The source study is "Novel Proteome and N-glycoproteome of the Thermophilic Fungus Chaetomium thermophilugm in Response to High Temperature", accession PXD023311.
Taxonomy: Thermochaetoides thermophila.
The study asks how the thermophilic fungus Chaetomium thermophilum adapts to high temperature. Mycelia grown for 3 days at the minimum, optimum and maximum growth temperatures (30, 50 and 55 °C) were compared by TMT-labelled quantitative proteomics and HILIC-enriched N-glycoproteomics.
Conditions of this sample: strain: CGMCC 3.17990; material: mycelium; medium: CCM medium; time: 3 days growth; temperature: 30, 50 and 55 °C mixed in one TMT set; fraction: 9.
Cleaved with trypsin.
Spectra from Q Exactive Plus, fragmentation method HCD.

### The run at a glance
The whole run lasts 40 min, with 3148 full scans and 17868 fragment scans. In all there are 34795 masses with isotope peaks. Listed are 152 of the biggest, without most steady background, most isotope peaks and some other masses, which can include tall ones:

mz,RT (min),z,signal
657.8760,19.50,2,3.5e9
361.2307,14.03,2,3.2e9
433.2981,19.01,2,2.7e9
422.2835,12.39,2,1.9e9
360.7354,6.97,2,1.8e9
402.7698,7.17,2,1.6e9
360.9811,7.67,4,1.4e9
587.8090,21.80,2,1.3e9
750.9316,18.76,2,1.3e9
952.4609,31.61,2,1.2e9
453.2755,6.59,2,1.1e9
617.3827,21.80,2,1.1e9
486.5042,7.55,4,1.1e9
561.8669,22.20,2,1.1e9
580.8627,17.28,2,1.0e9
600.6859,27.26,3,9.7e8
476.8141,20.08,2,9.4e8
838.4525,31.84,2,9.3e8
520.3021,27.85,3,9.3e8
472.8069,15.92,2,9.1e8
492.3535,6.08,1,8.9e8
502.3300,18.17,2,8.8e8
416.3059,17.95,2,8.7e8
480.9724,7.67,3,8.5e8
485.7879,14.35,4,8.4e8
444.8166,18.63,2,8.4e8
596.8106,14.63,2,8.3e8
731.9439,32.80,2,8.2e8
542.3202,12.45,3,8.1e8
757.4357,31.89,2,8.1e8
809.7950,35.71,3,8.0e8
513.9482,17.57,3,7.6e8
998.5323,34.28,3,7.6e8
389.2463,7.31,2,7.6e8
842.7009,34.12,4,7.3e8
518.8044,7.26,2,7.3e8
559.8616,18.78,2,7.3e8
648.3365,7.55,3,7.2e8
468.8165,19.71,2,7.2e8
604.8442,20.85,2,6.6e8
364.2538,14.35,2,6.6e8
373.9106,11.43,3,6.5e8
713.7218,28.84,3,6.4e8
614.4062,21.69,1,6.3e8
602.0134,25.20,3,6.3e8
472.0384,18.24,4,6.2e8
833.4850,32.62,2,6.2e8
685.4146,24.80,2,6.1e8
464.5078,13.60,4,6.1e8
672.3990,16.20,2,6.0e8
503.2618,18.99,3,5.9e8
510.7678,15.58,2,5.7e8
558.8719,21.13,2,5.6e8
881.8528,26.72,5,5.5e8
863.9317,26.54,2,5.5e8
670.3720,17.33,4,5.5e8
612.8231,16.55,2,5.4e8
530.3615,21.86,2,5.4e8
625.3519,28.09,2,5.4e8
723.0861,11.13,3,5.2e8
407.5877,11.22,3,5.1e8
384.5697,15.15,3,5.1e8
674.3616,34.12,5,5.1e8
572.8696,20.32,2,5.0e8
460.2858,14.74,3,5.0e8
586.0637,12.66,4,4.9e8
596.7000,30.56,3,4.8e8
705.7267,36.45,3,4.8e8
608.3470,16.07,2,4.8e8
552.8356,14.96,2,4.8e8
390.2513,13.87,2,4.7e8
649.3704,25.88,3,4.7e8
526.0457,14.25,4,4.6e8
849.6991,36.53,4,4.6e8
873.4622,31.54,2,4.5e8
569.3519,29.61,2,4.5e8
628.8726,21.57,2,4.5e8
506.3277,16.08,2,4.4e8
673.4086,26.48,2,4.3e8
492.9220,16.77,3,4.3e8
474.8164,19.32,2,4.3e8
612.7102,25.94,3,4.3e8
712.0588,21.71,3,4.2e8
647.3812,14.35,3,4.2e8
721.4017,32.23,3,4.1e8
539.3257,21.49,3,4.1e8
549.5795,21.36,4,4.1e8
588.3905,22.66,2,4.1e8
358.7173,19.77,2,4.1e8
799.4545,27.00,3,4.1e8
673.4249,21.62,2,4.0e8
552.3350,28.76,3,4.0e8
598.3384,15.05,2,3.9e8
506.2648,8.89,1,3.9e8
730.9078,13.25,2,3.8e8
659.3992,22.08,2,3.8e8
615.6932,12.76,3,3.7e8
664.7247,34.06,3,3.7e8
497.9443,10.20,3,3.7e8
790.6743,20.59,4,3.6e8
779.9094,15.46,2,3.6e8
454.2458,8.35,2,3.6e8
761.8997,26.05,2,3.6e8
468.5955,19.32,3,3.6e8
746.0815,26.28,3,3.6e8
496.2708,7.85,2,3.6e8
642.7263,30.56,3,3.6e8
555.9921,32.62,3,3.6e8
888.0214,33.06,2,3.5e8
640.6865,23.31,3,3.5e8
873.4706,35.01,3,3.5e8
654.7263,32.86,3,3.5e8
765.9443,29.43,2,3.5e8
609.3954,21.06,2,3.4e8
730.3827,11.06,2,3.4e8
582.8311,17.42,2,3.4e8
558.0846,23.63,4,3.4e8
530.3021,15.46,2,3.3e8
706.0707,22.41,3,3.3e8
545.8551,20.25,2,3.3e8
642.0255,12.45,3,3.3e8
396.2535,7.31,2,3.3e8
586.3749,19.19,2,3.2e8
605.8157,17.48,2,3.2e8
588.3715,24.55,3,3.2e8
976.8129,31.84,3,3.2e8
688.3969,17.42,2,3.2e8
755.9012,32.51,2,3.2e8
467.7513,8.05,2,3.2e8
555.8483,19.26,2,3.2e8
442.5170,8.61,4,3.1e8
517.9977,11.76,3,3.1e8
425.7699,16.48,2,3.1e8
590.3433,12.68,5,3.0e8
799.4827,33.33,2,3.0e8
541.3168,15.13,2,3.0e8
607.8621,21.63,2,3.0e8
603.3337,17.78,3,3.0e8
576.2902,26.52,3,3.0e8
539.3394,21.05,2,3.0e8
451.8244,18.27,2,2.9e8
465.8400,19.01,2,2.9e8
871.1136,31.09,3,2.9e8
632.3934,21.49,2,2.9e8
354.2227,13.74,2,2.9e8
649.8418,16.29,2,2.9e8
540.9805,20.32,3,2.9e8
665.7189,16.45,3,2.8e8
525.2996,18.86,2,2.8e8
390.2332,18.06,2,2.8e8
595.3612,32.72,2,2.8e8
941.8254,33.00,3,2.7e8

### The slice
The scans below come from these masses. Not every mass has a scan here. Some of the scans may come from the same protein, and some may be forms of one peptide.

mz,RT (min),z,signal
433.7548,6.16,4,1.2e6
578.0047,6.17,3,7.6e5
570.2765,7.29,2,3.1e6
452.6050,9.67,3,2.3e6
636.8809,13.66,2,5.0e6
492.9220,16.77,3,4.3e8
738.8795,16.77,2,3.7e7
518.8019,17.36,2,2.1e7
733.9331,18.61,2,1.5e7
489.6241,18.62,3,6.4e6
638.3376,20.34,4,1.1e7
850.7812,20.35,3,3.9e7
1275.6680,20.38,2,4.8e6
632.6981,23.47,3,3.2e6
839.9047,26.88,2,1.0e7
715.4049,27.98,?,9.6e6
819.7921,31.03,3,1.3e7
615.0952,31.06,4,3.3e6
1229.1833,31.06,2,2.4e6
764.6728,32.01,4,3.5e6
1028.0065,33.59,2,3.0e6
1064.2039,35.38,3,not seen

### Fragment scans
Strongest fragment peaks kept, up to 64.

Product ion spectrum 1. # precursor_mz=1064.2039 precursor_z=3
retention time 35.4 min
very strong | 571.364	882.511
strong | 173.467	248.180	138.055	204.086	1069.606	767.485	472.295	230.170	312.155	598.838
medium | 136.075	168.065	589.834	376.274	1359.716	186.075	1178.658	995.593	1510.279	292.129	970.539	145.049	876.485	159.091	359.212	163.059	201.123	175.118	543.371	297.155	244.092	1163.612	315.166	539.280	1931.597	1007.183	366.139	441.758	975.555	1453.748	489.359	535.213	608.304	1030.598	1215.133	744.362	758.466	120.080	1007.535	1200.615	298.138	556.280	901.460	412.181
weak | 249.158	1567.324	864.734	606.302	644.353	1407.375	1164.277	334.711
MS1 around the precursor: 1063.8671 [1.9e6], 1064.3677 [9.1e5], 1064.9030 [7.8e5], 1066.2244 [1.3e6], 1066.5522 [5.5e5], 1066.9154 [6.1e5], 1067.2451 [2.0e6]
Peak labels: -
Candidate peptides: no reliable match

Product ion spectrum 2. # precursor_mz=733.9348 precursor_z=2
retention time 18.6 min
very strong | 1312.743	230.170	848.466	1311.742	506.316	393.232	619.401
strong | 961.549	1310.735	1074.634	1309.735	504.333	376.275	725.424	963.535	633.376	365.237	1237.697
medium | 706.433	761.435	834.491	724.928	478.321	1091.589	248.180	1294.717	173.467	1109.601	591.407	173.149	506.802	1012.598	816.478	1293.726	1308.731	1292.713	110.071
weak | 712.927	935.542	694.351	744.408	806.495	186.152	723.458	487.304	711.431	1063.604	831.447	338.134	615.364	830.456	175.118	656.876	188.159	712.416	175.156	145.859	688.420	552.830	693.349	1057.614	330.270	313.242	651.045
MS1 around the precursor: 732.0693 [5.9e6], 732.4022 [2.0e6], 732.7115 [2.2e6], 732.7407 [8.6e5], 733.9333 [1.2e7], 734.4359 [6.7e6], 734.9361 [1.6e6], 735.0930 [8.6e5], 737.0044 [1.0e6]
Peak labels: 376.275 = y1 +K[TMT6plex], 504.333 = y2 +Q, 633.376 = y3 +E, 761.435 = y4 +Q, 848.466 = y5 +S, 961.549 = y6 +I, 1074.634 = y7 +L, 393.232 = b1 +[TMT6plex]-Y, 506.316 = b2 +L, 619.401 = b3 +I, 706.433 = b4 +S, 834.491 = b5 +Q, 963.535 = b6 +E, 1091.589 = b7 +Q, 487.304 = y2-NH3, 615.364 = y3-H2O, 744.408 = y4-NH3, 830.456 = y5-H2O, 831.447 = y5-NH3, 1057.614 = y7-NH3, 688.420 = b4-H2O, 816.478 = b5-H2O, 365.237 = a1, 478.321 = a2, 591.407 = a3, 806.495 = a5, 935.542 = a6, 1063.604 = a7, 724.928 = precursor-H2O++, 725.424 = precursor-NH3++, 230.170 = tag ion
Candidate peptides:
- [TMT6plex]-YLISQEQK[TMT6plex], probability 99%

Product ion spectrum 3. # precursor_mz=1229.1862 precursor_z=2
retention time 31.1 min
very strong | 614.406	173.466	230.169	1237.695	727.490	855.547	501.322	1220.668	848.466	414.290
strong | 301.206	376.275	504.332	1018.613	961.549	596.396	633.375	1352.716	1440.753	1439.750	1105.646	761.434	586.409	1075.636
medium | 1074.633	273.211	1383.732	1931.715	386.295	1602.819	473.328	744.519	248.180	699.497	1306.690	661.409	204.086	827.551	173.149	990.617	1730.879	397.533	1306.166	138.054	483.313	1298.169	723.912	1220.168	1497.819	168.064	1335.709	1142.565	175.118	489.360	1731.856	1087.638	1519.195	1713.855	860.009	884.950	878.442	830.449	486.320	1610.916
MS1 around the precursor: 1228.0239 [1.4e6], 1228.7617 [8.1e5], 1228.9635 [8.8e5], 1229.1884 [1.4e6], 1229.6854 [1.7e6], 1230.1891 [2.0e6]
Relative to scan 2, this peptide measures about 990.50 Da heavier. The peaks in common include scan 2's y1, y2, y3, y4, y5, y6 and y7. Moved by the same mass: that scan's b1 to 1383.732 (b10 here).
Peak labels: 376.275 = y1 +K[TMT6plex], 504.332 = y2 +Q, 633.375 = y3 +E, 761.434 = y4 +Q, 848.466 = y5 +S, 961.549 = y6 +I, 1074.633 = y7 +L, 1237.695 = y8 +Y, 1352.716 = y9 +N[Deamidated], 1439.750 = y10 +S, 1602.819 = y11 +Y, 1730.879 = y12 +Q, 301.206 = b1 +[TMT6plex]-A, 414.290 = b2 +I, 501.322 = b3 +S, 614.406 = b4 +L, 727.490 = b5 +I, 855.547 = b6 +Q, 1018.613 = b7 +Y, 1105.646 = b8 +S, 1220.668 = b9 +N[Deamidated], 1383.732 = b10 +Y, 486.320 = y2-H2O, 830.449 = y5-H2O, 1713.855 = y12-NH3, 483.313 = b3-H2O, 596.396 = b4-H2O, 1087.638 = b8-H2O, 273.211 = a1, 386.295 = a2, 473.328 = a3, 586.409 = a4, 699.497 = a5, 827.551 = a6, 990.617 = a7, 1220.168 = precursor-H2O++, 230.169 = tag ion, 1075.636 = y7 iso1, 1440.753 = y10 iso1
Candidate peptides:
- [TMT6plex]-AISLIQYSN[Deamidated]YLISQEQK[TMT6plex], probability 99%

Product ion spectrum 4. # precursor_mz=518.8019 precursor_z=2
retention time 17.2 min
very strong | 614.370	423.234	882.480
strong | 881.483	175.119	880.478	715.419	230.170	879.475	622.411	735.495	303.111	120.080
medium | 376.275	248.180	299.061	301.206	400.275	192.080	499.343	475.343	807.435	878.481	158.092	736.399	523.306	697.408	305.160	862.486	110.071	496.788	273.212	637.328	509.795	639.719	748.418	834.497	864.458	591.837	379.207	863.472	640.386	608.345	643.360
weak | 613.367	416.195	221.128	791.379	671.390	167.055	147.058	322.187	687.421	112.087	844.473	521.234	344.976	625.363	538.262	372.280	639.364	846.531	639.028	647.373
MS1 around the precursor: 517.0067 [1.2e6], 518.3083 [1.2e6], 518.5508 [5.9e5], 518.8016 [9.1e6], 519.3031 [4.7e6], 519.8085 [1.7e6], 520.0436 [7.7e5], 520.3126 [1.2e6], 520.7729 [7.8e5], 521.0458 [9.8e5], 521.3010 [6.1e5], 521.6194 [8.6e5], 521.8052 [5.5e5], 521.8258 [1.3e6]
Peak labels: 175.119 = y1 +R, 322.187 = y2 +F, 423.234 = y3 +T, 538.262 = y4 +D, 637.328 = y5 +V, 736.399 = y6 +V, 301.206 = b1 +[TMT6plex]-A, 400.275 = b2 +V, 499.343 = b3 +V, 614.370 = b4 +D, 715.419 = b5 +T, 862.486 = b6 +F, 158.092 = y1-NH3, 305.160 = y2-NH3, 521.234 = y4-NH3, 697.408 = b5-H2O, 844.473 = b6-H2O, 273.212 = a1, 372.280 = a2, 687.421 = a5, 509.795 = precursor-H2O++, 112.087 = imm. R-NH3, 120.080 = imm. F, 230.170 = tag ion
Candidate peptides:
- [TMT6plex]-AVVDTFR, probability 99%

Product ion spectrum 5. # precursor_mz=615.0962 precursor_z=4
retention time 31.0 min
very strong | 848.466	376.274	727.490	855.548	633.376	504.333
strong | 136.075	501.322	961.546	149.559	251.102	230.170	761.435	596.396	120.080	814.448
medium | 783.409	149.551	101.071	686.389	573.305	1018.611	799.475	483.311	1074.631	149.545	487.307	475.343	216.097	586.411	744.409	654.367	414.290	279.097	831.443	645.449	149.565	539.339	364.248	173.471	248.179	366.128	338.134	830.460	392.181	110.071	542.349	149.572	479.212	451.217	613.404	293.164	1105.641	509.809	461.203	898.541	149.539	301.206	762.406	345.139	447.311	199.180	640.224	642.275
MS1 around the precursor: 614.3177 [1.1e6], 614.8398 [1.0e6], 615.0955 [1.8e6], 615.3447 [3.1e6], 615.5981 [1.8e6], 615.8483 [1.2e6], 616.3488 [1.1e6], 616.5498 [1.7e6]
The same neutral mass as scan 3, at another charge and at about the same time. The peaks in common include scan 3's b8, y1, y2, y3, y4, y5, y6 and y7.
Peak labels: 376.274 = y1 +K[TMT6plex], 504.333 = y2 +Q, 633.376 = y3 +E, 761.435 = y4 +Q, 848.466 = y5 +S, 961.546 = y6 +I, 1074.631 = y7 +L, 301.206 = b1 +[TMT6plex]-A, 414.290 = b2 +I, 501.322 = b3 +S, 727.490 = b5 +LI, 855.548 = b6 +Q, 1018.611 = b7 +Y, 1105.641 = b8 +S, 487.307 = y2-NH3, 744.409 = y4-NH3, 830.460 = y5-H2O, 831.443 = y5-NH3, 483.311 = b3-H2O, 596.396 = b4-H2O, 216.097 = internal-SQ, 251.102 = internal-YS, 279.097 = internal-N[Deamidated]Y, 345.139 = internal-SQE, 366.128 = internal-YSN[Deamidated], 392.181 = internal-N[Deamidated]YL, 479.212 = internal-SN[Deamidated]YL, 101.071 = imm. Q, 136.075 = imm. Y, 230.170 = tag ion
Candidate peptides:
- [TMT6plex]-AISLIQYSN[Deamidated]YLISQEQK[TMT6plex], probability 65%
- [TMT6plex]-AISLIQYSNYLISQEQK[TMT6plex] picked at isotope +1, probability 20%
The extra dalton could be deamidation or an isotope peak.

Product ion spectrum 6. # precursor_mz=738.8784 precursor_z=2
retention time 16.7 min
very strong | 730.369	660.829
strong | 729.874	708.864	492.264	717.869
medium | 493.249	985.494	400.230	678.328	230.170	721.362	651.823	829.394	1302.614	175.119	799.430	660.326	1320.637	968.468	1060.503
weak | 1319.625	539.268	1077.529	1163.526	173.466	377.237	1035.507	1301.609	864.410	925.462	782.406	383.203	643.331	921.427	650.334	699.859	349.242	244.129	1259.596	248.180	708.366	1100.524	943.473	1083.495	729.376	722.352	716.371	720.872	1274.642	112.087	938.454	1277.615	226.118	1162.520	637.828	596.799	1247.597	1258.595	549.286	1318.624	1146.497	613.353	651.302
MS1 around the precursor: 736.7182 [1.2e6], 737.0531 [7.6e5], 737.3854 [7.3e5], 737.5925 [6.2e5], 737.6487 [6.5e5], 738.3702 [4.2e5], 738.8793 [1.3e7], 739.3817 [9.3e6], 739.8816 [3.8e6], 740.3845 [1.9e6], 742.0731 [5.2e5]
Peak labels: 175.119 = y1 +R, 400.230 = y3 +PQ, 613.353 = y5 +GR, 799.430 = y6 +W, 678.328 = b4, 864.410 = b5 +W, 921.427 = b6 +G, 1077.529 = b7 +R, 539.268 = b7++, 1302.614 = b9 +PQ, 651.823 = b9++, 383.203 = y3-NH3, 782.406 = y6-NH3, 660.326 = b4-H2O, 1060.503 = b7-NH3, 650.334 = a4, 1274.642 = a9, 729.874 = precursor-H2O++, 730.369 = precursor-NH3++, 226.118 = internal-PQ, 112.087 = imm. R-NH3, 230.170 = tag ion
Candidate peptides:
- [TMT6plex]-YNGNWGRPQR, probability 85%

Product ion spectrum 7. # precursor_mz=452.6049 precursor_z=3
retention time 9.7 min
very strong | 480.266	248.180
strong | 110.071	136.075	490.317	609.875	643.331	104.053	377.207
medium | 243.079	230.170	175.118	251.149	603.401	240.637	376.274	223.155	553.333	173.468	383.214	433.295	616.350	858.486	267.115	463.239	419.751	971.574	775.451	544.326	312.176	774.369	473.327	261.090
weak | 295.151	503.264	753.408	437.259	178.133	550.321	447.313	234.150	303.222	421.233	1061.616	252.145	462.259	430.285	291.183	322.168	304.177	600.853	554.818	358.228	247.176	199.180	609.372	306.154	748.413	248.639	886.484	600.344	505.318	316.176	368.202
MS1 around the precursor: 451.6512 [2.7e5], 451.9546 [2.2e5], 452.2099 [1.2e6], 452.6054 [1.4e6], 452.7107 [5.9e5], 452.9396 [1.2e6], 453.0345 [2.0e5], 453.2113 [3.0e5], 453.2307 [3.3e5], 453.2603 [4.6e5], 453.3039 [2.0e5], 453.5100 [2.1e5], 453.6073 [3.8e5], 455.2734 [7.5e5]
Peak labels: 376.274 = y1 +K[TMT6plex], 433.295 = y2 +G, 490.317 = y3 +G, 603.401 = y4 +L, 775.451 = y6 +GD, 291.183 = b3++ +[TMT6plex]-HLT, 753.408 = b5 +GD, 377.207 = b5++, 462.259 = b7++ +LG, 858.486 = y7-H2O, 971.574 = y8-H2O, 368.202 = b5-H2O++, 110.071 = imm. H, 230.170 = tag ion
Candidate peptides:
- [TMT6plex]-HLTGDLGGK[TMT6plex], probability 99%

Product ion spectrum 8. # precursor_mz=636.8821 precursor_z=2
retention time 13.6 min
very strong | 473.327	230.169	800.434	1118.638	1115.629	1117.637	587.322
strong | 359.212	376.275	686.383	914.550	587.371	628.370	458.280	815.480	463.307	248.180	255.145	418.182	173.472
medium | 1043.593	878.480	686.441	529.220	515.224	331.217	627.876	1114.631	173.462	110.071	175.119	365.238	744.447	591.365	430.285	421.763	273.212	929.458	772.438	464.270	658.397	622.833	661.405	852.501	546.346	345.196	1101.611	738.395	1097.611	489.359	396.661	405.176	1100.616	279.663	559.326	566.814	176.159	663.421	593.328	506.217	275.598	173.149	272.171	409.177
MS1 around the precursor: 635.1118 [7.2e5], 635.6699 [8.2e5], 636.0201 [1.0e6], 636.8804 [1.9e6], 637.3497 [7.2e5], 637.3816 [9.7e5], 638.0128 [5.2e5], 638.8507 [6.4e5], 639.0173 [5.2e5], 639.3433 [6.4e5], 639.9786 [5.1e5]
Peak labels: 376.275 = y1 +K[TMT6plex], 473.327 = y2 +P, 587.371 = y3 +N, 686.441 = y4 +V, 815.480 = y5 +E, 914.550 = y6 +V, 359.212 = b1 +[TMT6plex]-E, 458.280 = b2 +V, 587.322 = b3 +E, 800.434 = b5 +VN, 331.217 = a1, 430.285 = a2, 559.326 = a3, 772.438 = a5, 627.876 = precursor-H2O++, 628.370 = precursor-NH3++, 230.169 = tag ion
Candidate peptides:
- [TMT6plex]-EVEVNPK[TMT6plex], probability 99%

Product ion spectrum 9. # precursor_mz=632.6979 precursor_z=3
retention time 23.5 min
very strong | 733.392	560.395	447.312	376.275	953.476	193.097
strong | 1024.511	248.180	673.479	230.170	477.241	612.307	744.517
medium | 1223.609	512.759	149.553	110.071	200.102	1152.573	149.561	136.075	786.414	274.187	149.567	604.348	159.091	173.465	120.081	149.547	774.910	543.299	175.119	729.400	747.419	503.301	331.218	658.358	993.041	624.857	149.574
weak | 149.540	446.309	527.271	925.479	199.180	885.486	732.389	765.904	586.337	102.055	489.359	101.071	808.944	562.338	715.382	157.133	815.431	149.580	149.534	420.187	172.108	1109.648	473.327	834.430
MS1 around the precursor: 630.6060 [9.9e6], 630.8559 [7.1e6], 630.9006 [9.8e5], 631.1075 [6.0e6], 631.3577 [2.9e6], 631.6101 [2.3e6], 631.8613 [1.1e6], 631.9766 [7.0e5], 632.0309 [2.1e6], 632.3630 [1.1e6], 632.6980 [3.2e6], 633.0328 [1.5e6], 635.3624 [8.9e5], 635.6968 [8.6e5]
Peak labels: -
Candidate peptides: unassigned

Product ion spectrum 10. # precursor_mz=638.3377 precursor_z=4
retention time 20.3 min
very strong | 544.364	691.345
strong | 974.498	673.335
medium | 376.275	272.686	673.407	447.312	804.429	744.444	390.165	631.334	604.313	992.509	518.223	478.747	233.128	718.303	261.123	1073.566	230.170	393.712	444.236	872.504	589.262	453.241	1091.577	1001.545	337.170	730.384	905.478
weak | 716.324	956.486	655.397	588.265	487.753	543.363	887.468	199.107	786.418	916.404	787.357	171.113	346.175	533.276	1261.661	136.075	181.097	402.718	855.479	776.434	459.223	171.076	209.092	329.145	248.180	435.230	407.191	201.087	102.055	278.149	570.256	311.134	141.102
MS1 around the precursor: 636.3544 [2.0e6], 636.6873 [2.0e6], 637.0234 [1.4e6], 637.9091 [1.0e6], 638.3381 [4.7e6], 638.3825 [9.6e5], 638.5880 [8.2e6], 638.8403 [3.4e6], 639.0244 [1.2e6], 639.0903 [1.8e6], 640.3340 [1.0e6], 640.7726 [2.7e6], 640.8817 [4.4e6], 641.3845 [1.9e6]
Peak labels: 376.275 = y1 +K[TMT6plex], 447.312 = y2 +A, 544.364 = y3 +P, 272.686 = y3++, 673.407 = y4 +E, 744.444 = y5 +A, 872.504 = y6 +Q, 1001.545 = y7 +E, 1261.661 = y9 +PY, 631.334 = y9++, 730.384 = y11++ +PT, 533.276 = b3 +[TMT6plex]-ESS, 604.313 = b4 +A, 691.345 = b5 +S, 804.429 = b6 +I, 905.478 = b7 +T, 992.509 = b8 +S, 1091.577 = b9 +V, 655.397 = y4-H2O, 855.479 = y6-NH3, 673.335 = b5-H2O, 786.418 = b6-H2O, 887.468 = b7-H2O, 974.498 = b8-H2O, 1073.566 = b9-H2O, 776.434 = a6, 171.113 = internal-PT-CO, 181.097 = internal-PT-H2O, 199.107 = internal-PT, 201.087 = internal-AE, 233.128 = internal-PY-CO, 261.123 = internal-PY, 311.134 = internal-EQA-H2O, 329.145 = internal-EQA, 390.165 = internal-PYE, 459.223 = internal-PTPY, 518.223 = internal-PYEQ, 588.265 = internal-PTPYE, 589.262 = internal-PYEQA, 716.324 = internal-PTPYEQ, 718.303 = internal-PYEQAE, 102.055 = imm. E, 136.075 = imm. Y, 230.170 = tag ion
Candidate peptides:
- [TMT6plex]-ESSASITSVPTPYEQAEPAK[TMT6plex], probability 99%

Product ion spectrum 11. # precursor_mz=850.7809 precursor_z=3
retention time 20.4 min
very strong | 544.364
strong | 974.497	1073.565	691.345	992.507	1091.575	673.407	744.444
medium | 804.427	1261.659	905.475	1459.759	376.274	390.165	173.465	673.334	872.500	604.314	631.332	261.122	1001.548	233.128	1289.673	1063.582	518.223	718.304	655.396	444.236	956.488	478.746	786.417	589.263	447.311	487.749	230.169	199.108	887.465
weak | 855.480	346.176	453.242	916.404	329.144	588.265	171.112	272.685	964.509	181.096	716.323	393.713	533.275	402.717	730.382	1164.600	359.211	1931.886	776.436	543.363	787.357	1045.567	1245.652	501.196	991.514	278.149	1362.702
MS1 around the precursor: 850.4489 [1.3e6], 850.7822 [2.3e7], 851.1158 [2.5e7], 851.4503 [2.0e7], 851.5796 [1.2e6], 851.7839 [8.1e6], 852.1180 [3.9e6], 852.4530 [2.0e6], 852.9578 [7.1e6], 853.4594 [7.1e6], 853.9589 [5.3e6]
The same neutral mass as scan 10, in a different charge state and at about the same time. Shared peaks include scan 10's y3++, y4, y5, y6, y7, y9, y9++ and y11++.
Peak labels: 376.274 = y1 +K[TMT6plex], 447.311 = y2 +A, 544.364 = y3 +P, 272.685 = y3++, 673.407 = y4 +E, 744.444 = y5 +A, 872.500 = y6 +Q, 1001.548 = y7 +E, 1164.600 = y8 +Y, 1261.659 = y9 +P, 631.332 = y9++, 1362.702 = y10 +T, 1459.759 = y11 +P, 730.382 = y11++, 359.211 = b1 +[TMT6plex]-E, 533.275 = b3 +SS, 604.314 = b4 +A, 691.345 = b5 +S, 804.427 = b6 +I, 905.475 = b7 +T, 992.507 = b8 +S, 1091.575 = b9 +V, 1289.673 = b11 +PT, 655.396 = y4-H2O, 855.480 = y6-NH3, 673.334 = b5-H2O, 786.417 = b6-H2O, 887.465 = b7-H2O, 974.497 = b8-H2O, 1073.565 = b9-H2O, 776.436 = a6, 964.509 = a8, 1063.582 = a9, 171.112 = internal-PT-CO, 181.096 = internal-PT-H2O, 199.108 = internal-PT, 233.128 = internal-PY-CO, 261.122 = internal-PY, 329.144 = internal-EQA, 390.165 = internal-PYE, 518.223 = internal-PYEQ, 588.265 = internal-PTPYE, 589.263 = internal-PYEQA, 716.323 = internal-PTPYEQ, 718.304 = internal-PYEQAE, 230.169 = tag ion
Candidate peptides:
- [TMT6plex]-ESSASITSVPTPYEQAEPAK[TMT6plex], probability 99%

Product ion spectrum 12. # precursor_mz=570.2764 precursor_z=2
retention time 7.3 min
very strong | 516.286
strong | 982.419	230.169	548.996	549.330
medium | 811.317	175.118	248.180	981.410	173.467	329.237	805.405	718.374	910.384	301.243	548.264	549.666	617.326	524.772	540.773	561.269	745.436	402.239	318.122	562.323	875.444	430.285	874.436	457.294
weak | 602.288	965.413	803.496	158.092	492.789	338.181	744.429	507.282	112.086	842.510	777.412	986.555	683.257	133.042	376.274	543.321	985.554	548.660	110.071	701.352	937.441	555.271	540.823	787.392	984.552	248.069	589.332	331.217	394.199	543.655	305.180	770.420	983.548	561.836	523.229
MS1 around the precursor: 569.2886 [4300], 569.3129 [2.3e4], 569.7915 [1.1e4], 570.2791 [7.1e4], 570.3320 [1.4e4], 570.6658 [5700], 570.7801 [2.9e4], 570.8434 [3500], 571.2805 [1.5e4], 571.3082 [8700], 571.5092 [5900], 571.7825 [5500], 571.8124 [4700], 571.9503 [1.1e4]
Peak labels: 175.118 = y1 +R, 523.229 = y4 +TSC[Carbamidomethyl], 683.257 = y5 +C[Carbamidomethyl], 811.317 = y6 +Q, 329.237 = b1 +[TMT6plex]-V, 457.294 = b2 +Q, 617.326 = b3 +C[Carbamidomethyl], 718.374 = b4 +T, 805.405 = b5 +S, 158.092 = y1-NH3, 318.122 = y2-NH3, 701.352 = b4-NH3, 787.392 = b5-H2O, 301.243 = a1, 589.332 = a3, 777.412 = a5, 561.269 = precursor-H2O++, 112.086 = imm. R-NH3, 133.042 = imm. C(cam), 230.169 = tag ion
Candidate peptides:
- [TMT6plex]-VQC[Carbamidomethyl]TSC[Carbamidomethyl]R, probability 99%

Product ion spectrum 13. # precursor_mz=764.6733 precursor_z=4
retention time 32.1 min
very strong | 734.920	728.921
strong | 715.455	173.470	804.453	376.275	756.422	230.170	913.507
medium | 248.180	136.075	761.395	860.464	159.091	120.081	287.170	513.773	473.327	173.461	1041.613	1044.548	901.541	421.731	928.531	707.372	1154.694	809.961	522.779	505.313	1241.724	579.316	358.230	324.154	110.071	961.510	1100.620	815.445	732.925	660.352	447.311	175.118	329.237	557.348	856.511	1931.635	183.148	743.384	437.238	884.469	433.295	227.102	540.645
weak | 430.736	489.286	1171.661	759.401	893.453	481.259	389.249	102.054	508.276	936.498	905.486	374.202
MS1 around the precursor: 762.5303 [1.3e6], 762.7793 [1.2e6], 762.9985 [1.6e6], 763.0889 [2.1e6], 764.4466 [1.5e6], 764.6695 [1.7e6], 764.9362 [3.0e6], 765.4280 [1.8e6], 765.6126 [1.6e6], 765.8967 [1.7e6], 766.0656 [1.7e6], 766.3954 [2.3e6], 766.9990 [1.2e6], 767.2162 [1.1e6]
Peak labels: 376.275 = y1 +K[TMT6plex], 505.313 = y2 +E, 715.455 = y4 +PL, 901.541 = y5 +W, 1100.620 = y7 +AQ, 1171.661 = y8 +A, 804.453 = y12++, 358.230 = b2 +[TMT6plex]-GA, 660.352 = b5 +TSN, 761.395 = b6 +T, 860.464 = b7 +V, 961.510 = b8 +T, 743.384 = b6-H2O, 1044.548 = b9-H2O, 324.154 = internal-PPE, 437.238 = internal-PPEI, 508.276 = internal-PPEIA, 579.316 = internal-PPEIAA, 102.054 = imm. E, 159.091 = imm. W, 230.170 = tag ion
Candidate peptides:
- [TMT6plex]-GATSNTVTTISSVPPEIAAQWPLEK[TMT6plex], probability 99%

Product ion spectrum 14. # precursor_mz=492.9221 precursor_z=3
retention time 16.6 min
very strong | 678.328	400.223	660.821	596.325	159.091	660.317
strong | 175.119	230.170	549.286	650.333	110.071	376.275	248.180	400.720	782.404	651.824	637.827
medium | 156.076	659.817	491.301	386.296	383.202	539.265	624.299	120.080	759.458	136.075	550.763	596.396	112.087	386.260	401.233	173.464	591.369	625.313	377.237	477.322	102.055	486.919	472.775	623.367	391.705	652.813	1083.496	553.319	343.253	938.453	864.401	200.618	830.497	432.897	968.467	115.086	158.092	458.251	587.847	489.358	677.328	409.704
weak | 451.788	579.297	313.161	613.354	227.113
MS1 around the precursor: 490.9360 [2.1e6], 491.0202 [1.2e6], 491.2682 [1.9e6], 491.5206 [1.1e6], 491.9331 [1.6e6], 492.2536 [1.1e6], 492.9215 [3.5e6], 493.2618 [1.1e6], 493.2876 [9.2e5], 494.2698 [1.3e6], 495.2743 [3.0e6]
The same neutral mass as scan 6, in a different charge state and at about the same time. The peaks in common include scan 6's b4, b5, b7++, b9++, y1, y3 and y5.
Peak labels: 175.119 = y1 +R, 400.223 = y3 +PQ, 200.618 = y3++, 613.354 = y5 +GR, 678.328 = b4, 864.401 = b5 +W, 539.265 = b7++ +GR, 651.824 = b9++ +PQ, 158.092 = y1-NH3, 383.202 = y3-NH3, 596.325 = y5-NH3, 782.404 = y6-NH3, 391.705 = y6-NH3++, 660.317 = b4-H2O, 579.297 = b8-NH3++, 486.919 = precursor-H2O+++, 112.087 = imm. R-NH3, 136.075 = imm. Y, 159.091 = imm. W, 230.170 = tag ion
Candidate peptides:
- [TMT6plex]-YNGNWGRPQR, probability 55%

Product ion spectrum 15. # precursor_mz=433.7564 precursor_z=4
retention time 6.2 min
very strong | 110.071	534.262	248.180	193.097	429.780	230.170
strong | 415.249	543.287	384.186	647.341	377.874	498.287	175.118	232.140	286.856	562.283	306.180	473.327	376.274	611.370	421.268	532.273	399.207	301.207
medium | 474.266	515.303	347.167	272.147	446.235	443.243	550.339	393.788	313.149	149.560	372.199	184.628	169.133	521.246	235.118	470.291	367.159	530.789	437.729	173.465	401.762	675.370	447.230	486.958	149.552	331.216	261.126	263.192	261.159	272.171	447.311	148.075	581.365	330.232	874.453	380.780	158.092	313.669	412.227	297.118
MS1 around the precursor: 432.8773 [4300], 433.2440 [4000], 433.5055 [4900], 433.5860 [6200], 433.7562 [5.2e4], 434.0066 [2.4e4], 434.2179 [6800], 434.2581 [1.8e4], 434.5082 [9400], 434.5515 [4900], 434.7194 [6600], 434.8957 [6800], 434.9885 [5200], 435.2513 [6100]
Peak labels: 175.118 = y1 +R, 232.140 = y2 +G, 347.167 = y3 +D, 446.235 = y4 +V, 543.287 = y5 +P, 272.147 = y5++, 874.453 = y8 +PPH, 437.729 = y8++, 429.780 = b3++ +[TMT6plex]-RK[TMT6plex]D, 286.856 = b3+++, 158.092 = y1-NH3, 421.268 = b3-NH3++, 110.071 = imm. H, 230.170 = tag ion
Candidate peptides:
- [TMT6plex]-RK[TMT6plex]DPPHPVDGR, probability 99%

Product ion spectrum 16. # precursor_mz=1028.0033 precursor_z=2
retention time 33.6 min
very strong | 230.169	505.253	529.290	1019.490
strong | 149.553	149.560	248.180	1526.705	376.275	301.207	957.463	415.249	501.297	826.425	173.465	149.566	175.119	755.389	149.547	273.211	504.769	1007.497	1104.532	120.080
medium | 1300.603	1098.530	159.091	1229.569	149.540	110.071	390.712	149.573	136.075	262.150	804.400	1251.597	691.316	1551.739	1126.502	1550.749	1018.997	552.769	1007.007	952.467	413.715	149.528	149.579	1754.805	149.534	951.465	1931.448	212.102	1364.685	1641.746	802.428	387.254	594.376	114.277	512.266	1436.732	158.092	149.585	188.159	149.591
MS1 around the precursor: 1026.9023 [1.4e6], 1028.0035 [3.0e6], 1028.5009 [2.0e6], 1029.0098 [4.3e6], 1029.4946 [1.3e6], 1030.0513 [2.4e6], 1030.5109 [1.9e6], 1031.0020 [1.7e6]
Peak labels: 175.119 = y1 +R, 505.253 = y4 +C[Carbamidomethyl]LG, 691.316 = y6 +AD, 804.400 = y7 +L, 951.465 = y8 +F, 1098.530 = y9 +F, 1229.569 = y10 +M, 1300.603 = y11 +A, 1526.705 = y13 +PE, 1754.805 = y15 +NN, 301.207 = b1 +[TMT6plex]-A, 415.249 = b2 +N, 529.290 = b3 +N, 755.389 = b5 +PE, 826.425 = b6 +A, 957.463 = b7 +M, 1104.532 = b8 +F, 1251.597 = b9 +F, 1364.685 = b10 +L, 1550.749 = b12 +AD, 158.092 = y1-NH3, 512.266 = b3-NH3, 273.211 = a1, 387.254 = a2, 501.297 = a3, 1018.997 = precursor-H2O++, 1019.490 = precursor-NH3++, 212.102 = internal-NP, 120.080 = imm. F, 230.169 = tag ion, 952.467 = y8 iso1, 1551.739 = b12 iso1
Candidate peptides:
- [TMT6plex]-ANNPEAMFFLADC[Carbamidomethyl]LGR, probability 99%

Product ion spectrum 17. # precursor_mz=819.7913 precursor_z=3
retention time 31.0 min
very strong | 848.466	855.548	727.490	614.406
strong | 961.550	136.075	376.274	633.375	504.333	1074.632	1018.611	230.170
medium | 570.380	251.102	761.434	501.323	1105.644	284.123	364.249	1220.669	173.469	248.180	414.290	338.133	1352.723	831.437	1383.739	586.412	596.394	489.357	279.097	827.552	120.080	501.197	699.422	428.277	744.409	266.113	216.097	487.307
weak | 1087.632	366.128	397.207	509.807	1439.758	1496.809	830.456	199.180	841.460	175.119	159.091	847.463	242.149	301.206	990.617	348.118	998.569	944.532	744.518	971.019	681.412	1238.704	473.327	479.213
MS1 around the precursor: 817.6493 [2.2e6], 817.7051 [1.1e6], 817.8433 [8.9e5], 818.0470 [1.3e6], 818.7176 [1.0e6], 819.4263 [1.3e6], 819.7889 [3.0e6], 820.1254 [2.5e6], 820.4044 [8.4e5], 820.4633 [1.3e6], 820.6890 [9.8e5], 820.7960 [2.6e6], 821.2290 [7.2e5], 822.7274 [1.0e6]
Same neutral mass as scan 3, in a different charge state and at about the same time. The peaks in common include that scan's y2, y3, y4, y5, y6, y7, y9 and y10.
Peak labels: 376.274 = y1 +K[TMT6plex], 504.333 = y2 +Q, 633.375 = y3 +E, 761.434 = y4 +Q, 848.466 = y5 +S, 961.550 = y6 +I, 1074.632 = y7 +L, 1352.723 = y9 +N[Deamidated]Y, 1439.758 = y10 +S, 301.206 = b1 +[TMT6plex]-A, 414.290 = b2 +I, 501.323 = b3 +S, 614.406 = b4 +L, 727.490 = b5 +I, 855.548 = b6 +Q, 1018.611 = b7 +Y, 1105.644 = b8 +S, 1220.669 = b9 +N[Deamidated], 1383.739 = b10 +Y, 1496.809 = b11 +L, 487.307 = y2-NH3, 744.409 = y4-NH3, 830.456 = y5-H2O, 831.437 = y5-NH3, 944.532 = y6-NH3, 596.394 = b4-H2O, 1087.632 = b8-H2O, 473.327 = a3, 586.412 = a4, 827.552 = a6, 990.617 = a7, 216.097 = internal-SQ, 242.149 = internal-IQ, 251.102 = internal-YS, 279.097 = internal-N[Deamidated]Y, 348.118 = internal-YSN[Deamidated]-H2O, 366.128 = internal-YSN[Deamidated], 479.213 = internal-SN[Deamidated]YL, 136.075 = imm. Y, 230.170 = tag ion
Candidate peptides:
- [TMT6plex]-AISLIQYSN[Deamidated]YLISQEQK[TMT6plex], probability 99%

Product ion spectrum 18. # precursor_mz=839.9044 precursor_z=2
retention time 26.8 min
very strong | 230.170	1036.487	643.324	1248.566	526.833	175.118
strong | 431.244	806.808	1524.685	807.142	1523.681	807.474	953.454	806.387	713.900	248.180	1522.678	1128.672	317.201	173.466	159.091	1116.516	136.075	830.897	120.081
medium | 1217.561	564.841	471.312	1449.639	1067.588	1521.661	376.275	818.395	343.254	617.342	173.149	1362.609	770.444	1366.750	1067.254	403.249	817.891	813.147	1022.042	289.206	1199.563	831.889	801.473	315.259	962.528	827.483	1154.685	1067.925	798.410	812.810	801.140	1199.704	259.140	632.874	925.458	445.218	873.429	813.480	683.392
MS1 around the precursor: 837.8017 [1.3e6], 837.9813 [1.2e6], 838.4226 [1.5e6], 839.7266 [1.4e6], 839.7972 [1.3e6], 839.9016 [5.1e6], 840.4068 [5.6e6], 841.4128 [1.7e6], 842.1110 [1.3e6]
Peak labels: 175.118 = y1 +R, 873.429 = y6, 1036.487 = y7 +Y, 1248.566 = y9 +PD, 1362.609 = y10 +N, 317.201 = b1 +[TMT6plex]-S, 431.244 = b2 +N, 643.324 = b4 +PD, 806.387 = b5 +Y, 953.454 = b6 +F, 1116.516 = b7 +Y, 1217.561 = b8 +T, 259.140 = y2-NH3, 445.218 = y3-NH3, 1199.563 = b8-H2O, 289.206 = a1, 403.249 = a2, 925.458 = a6, 830.897 = precursor-H2O++, 120.081 = imm. F, 136.075 = imm. Y, 159.091 = imm. W, 230.170 = tag ion
Candidate peptides:
- [TMT6plex]-SNPDYFYTWTR, probability 99%

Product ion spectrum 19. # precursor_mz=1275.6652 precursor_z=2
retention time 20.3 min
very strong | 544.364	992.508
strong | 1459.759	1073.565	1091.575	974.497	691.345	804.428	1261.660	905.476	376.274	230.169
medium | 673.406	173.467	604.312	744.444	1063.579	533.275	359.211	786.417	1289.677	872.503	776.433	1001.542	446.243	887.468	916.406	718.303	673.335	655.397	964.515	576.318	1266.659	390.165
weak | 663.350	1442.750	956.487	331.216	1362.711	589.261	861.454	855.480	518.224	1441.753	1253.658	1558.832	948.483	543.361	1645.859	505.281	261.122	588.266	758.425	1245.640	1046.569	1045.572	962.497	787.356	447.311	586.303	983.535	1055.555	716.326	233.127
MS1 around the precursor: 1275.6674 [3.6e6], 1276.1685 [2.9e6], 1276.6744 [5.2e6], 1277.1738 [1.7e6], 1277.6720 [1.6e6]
Same neutral mass as scan 11, in a different charge state and at about the same time. Recurring here: scan 11's y3, y4, y5, y6, y7, y9, y10 and y11.
Peak labels: 376.274 = y1 +K[TMT6plex], 447.311 = y2 +A, 544.364 = y3 +P, 673.406 = y4 +E, 744.444 = y5 +A, 872.503 = y6 +Q, 1001.542 = y7 +E, 1261.660 = y9 +PY, 1362.711 = y10 +T, 1459.759 = y11 +P, 1558.832 = y12 +V, 1645.859 = y13 +S, 359.211 = b1 +[TMT6plex]-E, 446.243 = b2 +S, 533.275 = b3 +S, 604.312 = b4 +A, 691.345 = b5 +S, 804.428 = b6 +I, 905.476 = b7 +T, 992.508 = b8 +S, 1091.575 = b9 +V, 1289.677 = b11 +PT, 655.397 = y4-H2O, 855.480 = y6-NH3, 983.535 = y7-H2O, 1441.753 = y11-H2O, 586.303 = b4-H2O, 673.335 = b5-H2O, 786.417 = b6-H2O, 887.468 = b7-H2O, 974.497 = b8-H2O, 1073.565 = b9-H2O, 331.216 = a1, 505.281 = a3, 576.318 = a4, 663.350 = a5, 776.433 = a6, 964.515 = a8, 1063.579 = a9, 1266.659 = precursor-H2O++, 233.127 = internal-PY-CO, 261.122 = internal-PY, 390.165 = internal-PYE, 518.224 = internal-PYEQ, 588.266 = internal-PTPYE, 589.261 = internal-PYEQA, 716.326 = internal-PTPYEQ, 718.303 = internal-PYEQAE, 230.169 = tag ion, 1442.750 = y11-H2O iso1
Candidate peptides:
- [TMT6plex]-ESSASITSVPTPYEQAEPAK[TMT6plex], probability 99%

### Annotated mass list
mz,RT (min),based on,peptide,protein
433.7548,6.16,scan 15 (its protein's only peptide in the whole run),[TMT6plex]-RK[TMT6plex]DPPHPVDGR,Pro-apoptotic serine protease NMA111 (G0S3Y1) (rests on one peptide)
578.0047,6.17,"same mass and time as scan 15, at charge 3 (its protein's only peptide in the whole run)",[TMT6plex]-RK[TMT6plex]DPPHPVDGR,Pro-apoptotic serine protease NMA111 (G0S3Y1) (rests on one peptide)
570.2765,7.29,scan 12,[TMT6plex]-VQC[Carbamidomethyl]TSC[Carbamidomethyl]R,Putative UPF0587 protein (G0RY31)
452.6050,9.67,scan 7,[TMT6plex]-HLTGDLGGK[TMT6plex],"Isocitrate dehydrogenase [NAD] subunit 2, mitochondrial (G0S5U4)"
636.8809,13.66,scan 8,[TMT6plex]-EVEVNPK[TMT6plex],mitogen-activated protein kinase (G0S2A7)
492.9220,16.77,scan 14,[TMT6plex]-YNGNWGRPQR (uncertain),"Glucoamylase (G0S3E5), if the peptide is right"
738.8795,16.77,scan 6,[TMT6plex]-YNGNWGRPQR,Glucoamylase (G0S3E5)
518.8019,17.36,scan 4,[TMT6plex]-AVVDTFR,Glucoamylase (G0S3E5)
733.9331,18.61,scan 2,[TMT6plex]-YLISQEQK[TMT6plex],Glucoamylase (G0S3E5)
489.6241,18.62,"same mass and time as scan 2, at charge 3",[TMT6plex]-YLISQEQK[TMT6plex],Glucoamylase (G0S3E5)
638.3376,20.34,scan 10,[TMT6plex]-ESSASITSVPTPYEQAEPAK[TMT6plex],Putative UPF0587 protein (G0RY31)
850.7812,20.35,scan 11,[TMT6plex]-ESSASITSVPTPYEQAEPAK[TMT6plex],Putative UPF0587 protein (G0RY31)
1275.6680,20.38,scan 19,[TMT6plex]-ESSASITSVPTPYEQAEPAK[TMT6plex],Putative UPF0587 protein (G0RY31)
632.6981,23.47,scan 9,unlabelled,-
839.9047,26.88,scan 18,[TMT6plex]-SNPDYFYTWTR,Glucoamylase (G0S3E5)
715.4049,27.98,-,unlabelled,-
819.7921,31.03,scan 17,[TMT6plex]-AISLIQYSN[Deamidated]YLISQEQK[TMT6plex],Glucoamylase (G0S3E5)
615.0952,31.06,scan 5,[TMT6plex]-AISLIQYSN[Deamidated]YLISQEQK[TMT6plex] (uncertain),Glucoamylase (G0S3E5)
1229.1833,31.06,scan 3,[TMT6plex]-AISLIQYSN[Deamidated]YLISQEQK[TMT6plex],Glucoamylase (G0S3E5)
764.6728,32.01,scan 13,[TMT6plex]-GATSNTVTTISSVPPEIAAQWPLEK[TMT6plex],mitogen-activated protein kinase (G0S2A7)
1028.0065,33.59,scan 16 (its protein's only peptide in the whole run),[TMT6plex]-ANNPEAMFFLADC[Carbamidomethyl]LGR,Putative chitin synthase regulatory factor (G0S1Q2) (rests on one peptide)
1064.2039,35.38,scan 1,unlabelled,-

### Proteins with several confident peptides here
- Scans 2, 3, 4, 5, 6, 17 and 18: 5 peptides of Glucoamylase (CTHT_0020730, G0S3E5, Chaetomium thermophilum). These scans cover residues 101-111, 174-183, 190-206 and 344-350 of its 663 residues. Scan 14 may belong here too.
- Scans 8 and 13: 2 peptides of mitogen-activated protein kinase (CTHT_0016570, G0S2A7, Chaetomium thermophilum). These scans cover residues 201-225 and 1365-1371 of its 1685 residues.
- Scans 10, 11, 12 and 19: 2 peptides of Putative UPF0587 protein (CTHT_0005210, G0RY31, Chaetomium thermophilum). These scans cover residues 32-38 and 52-71 of its 337 residues.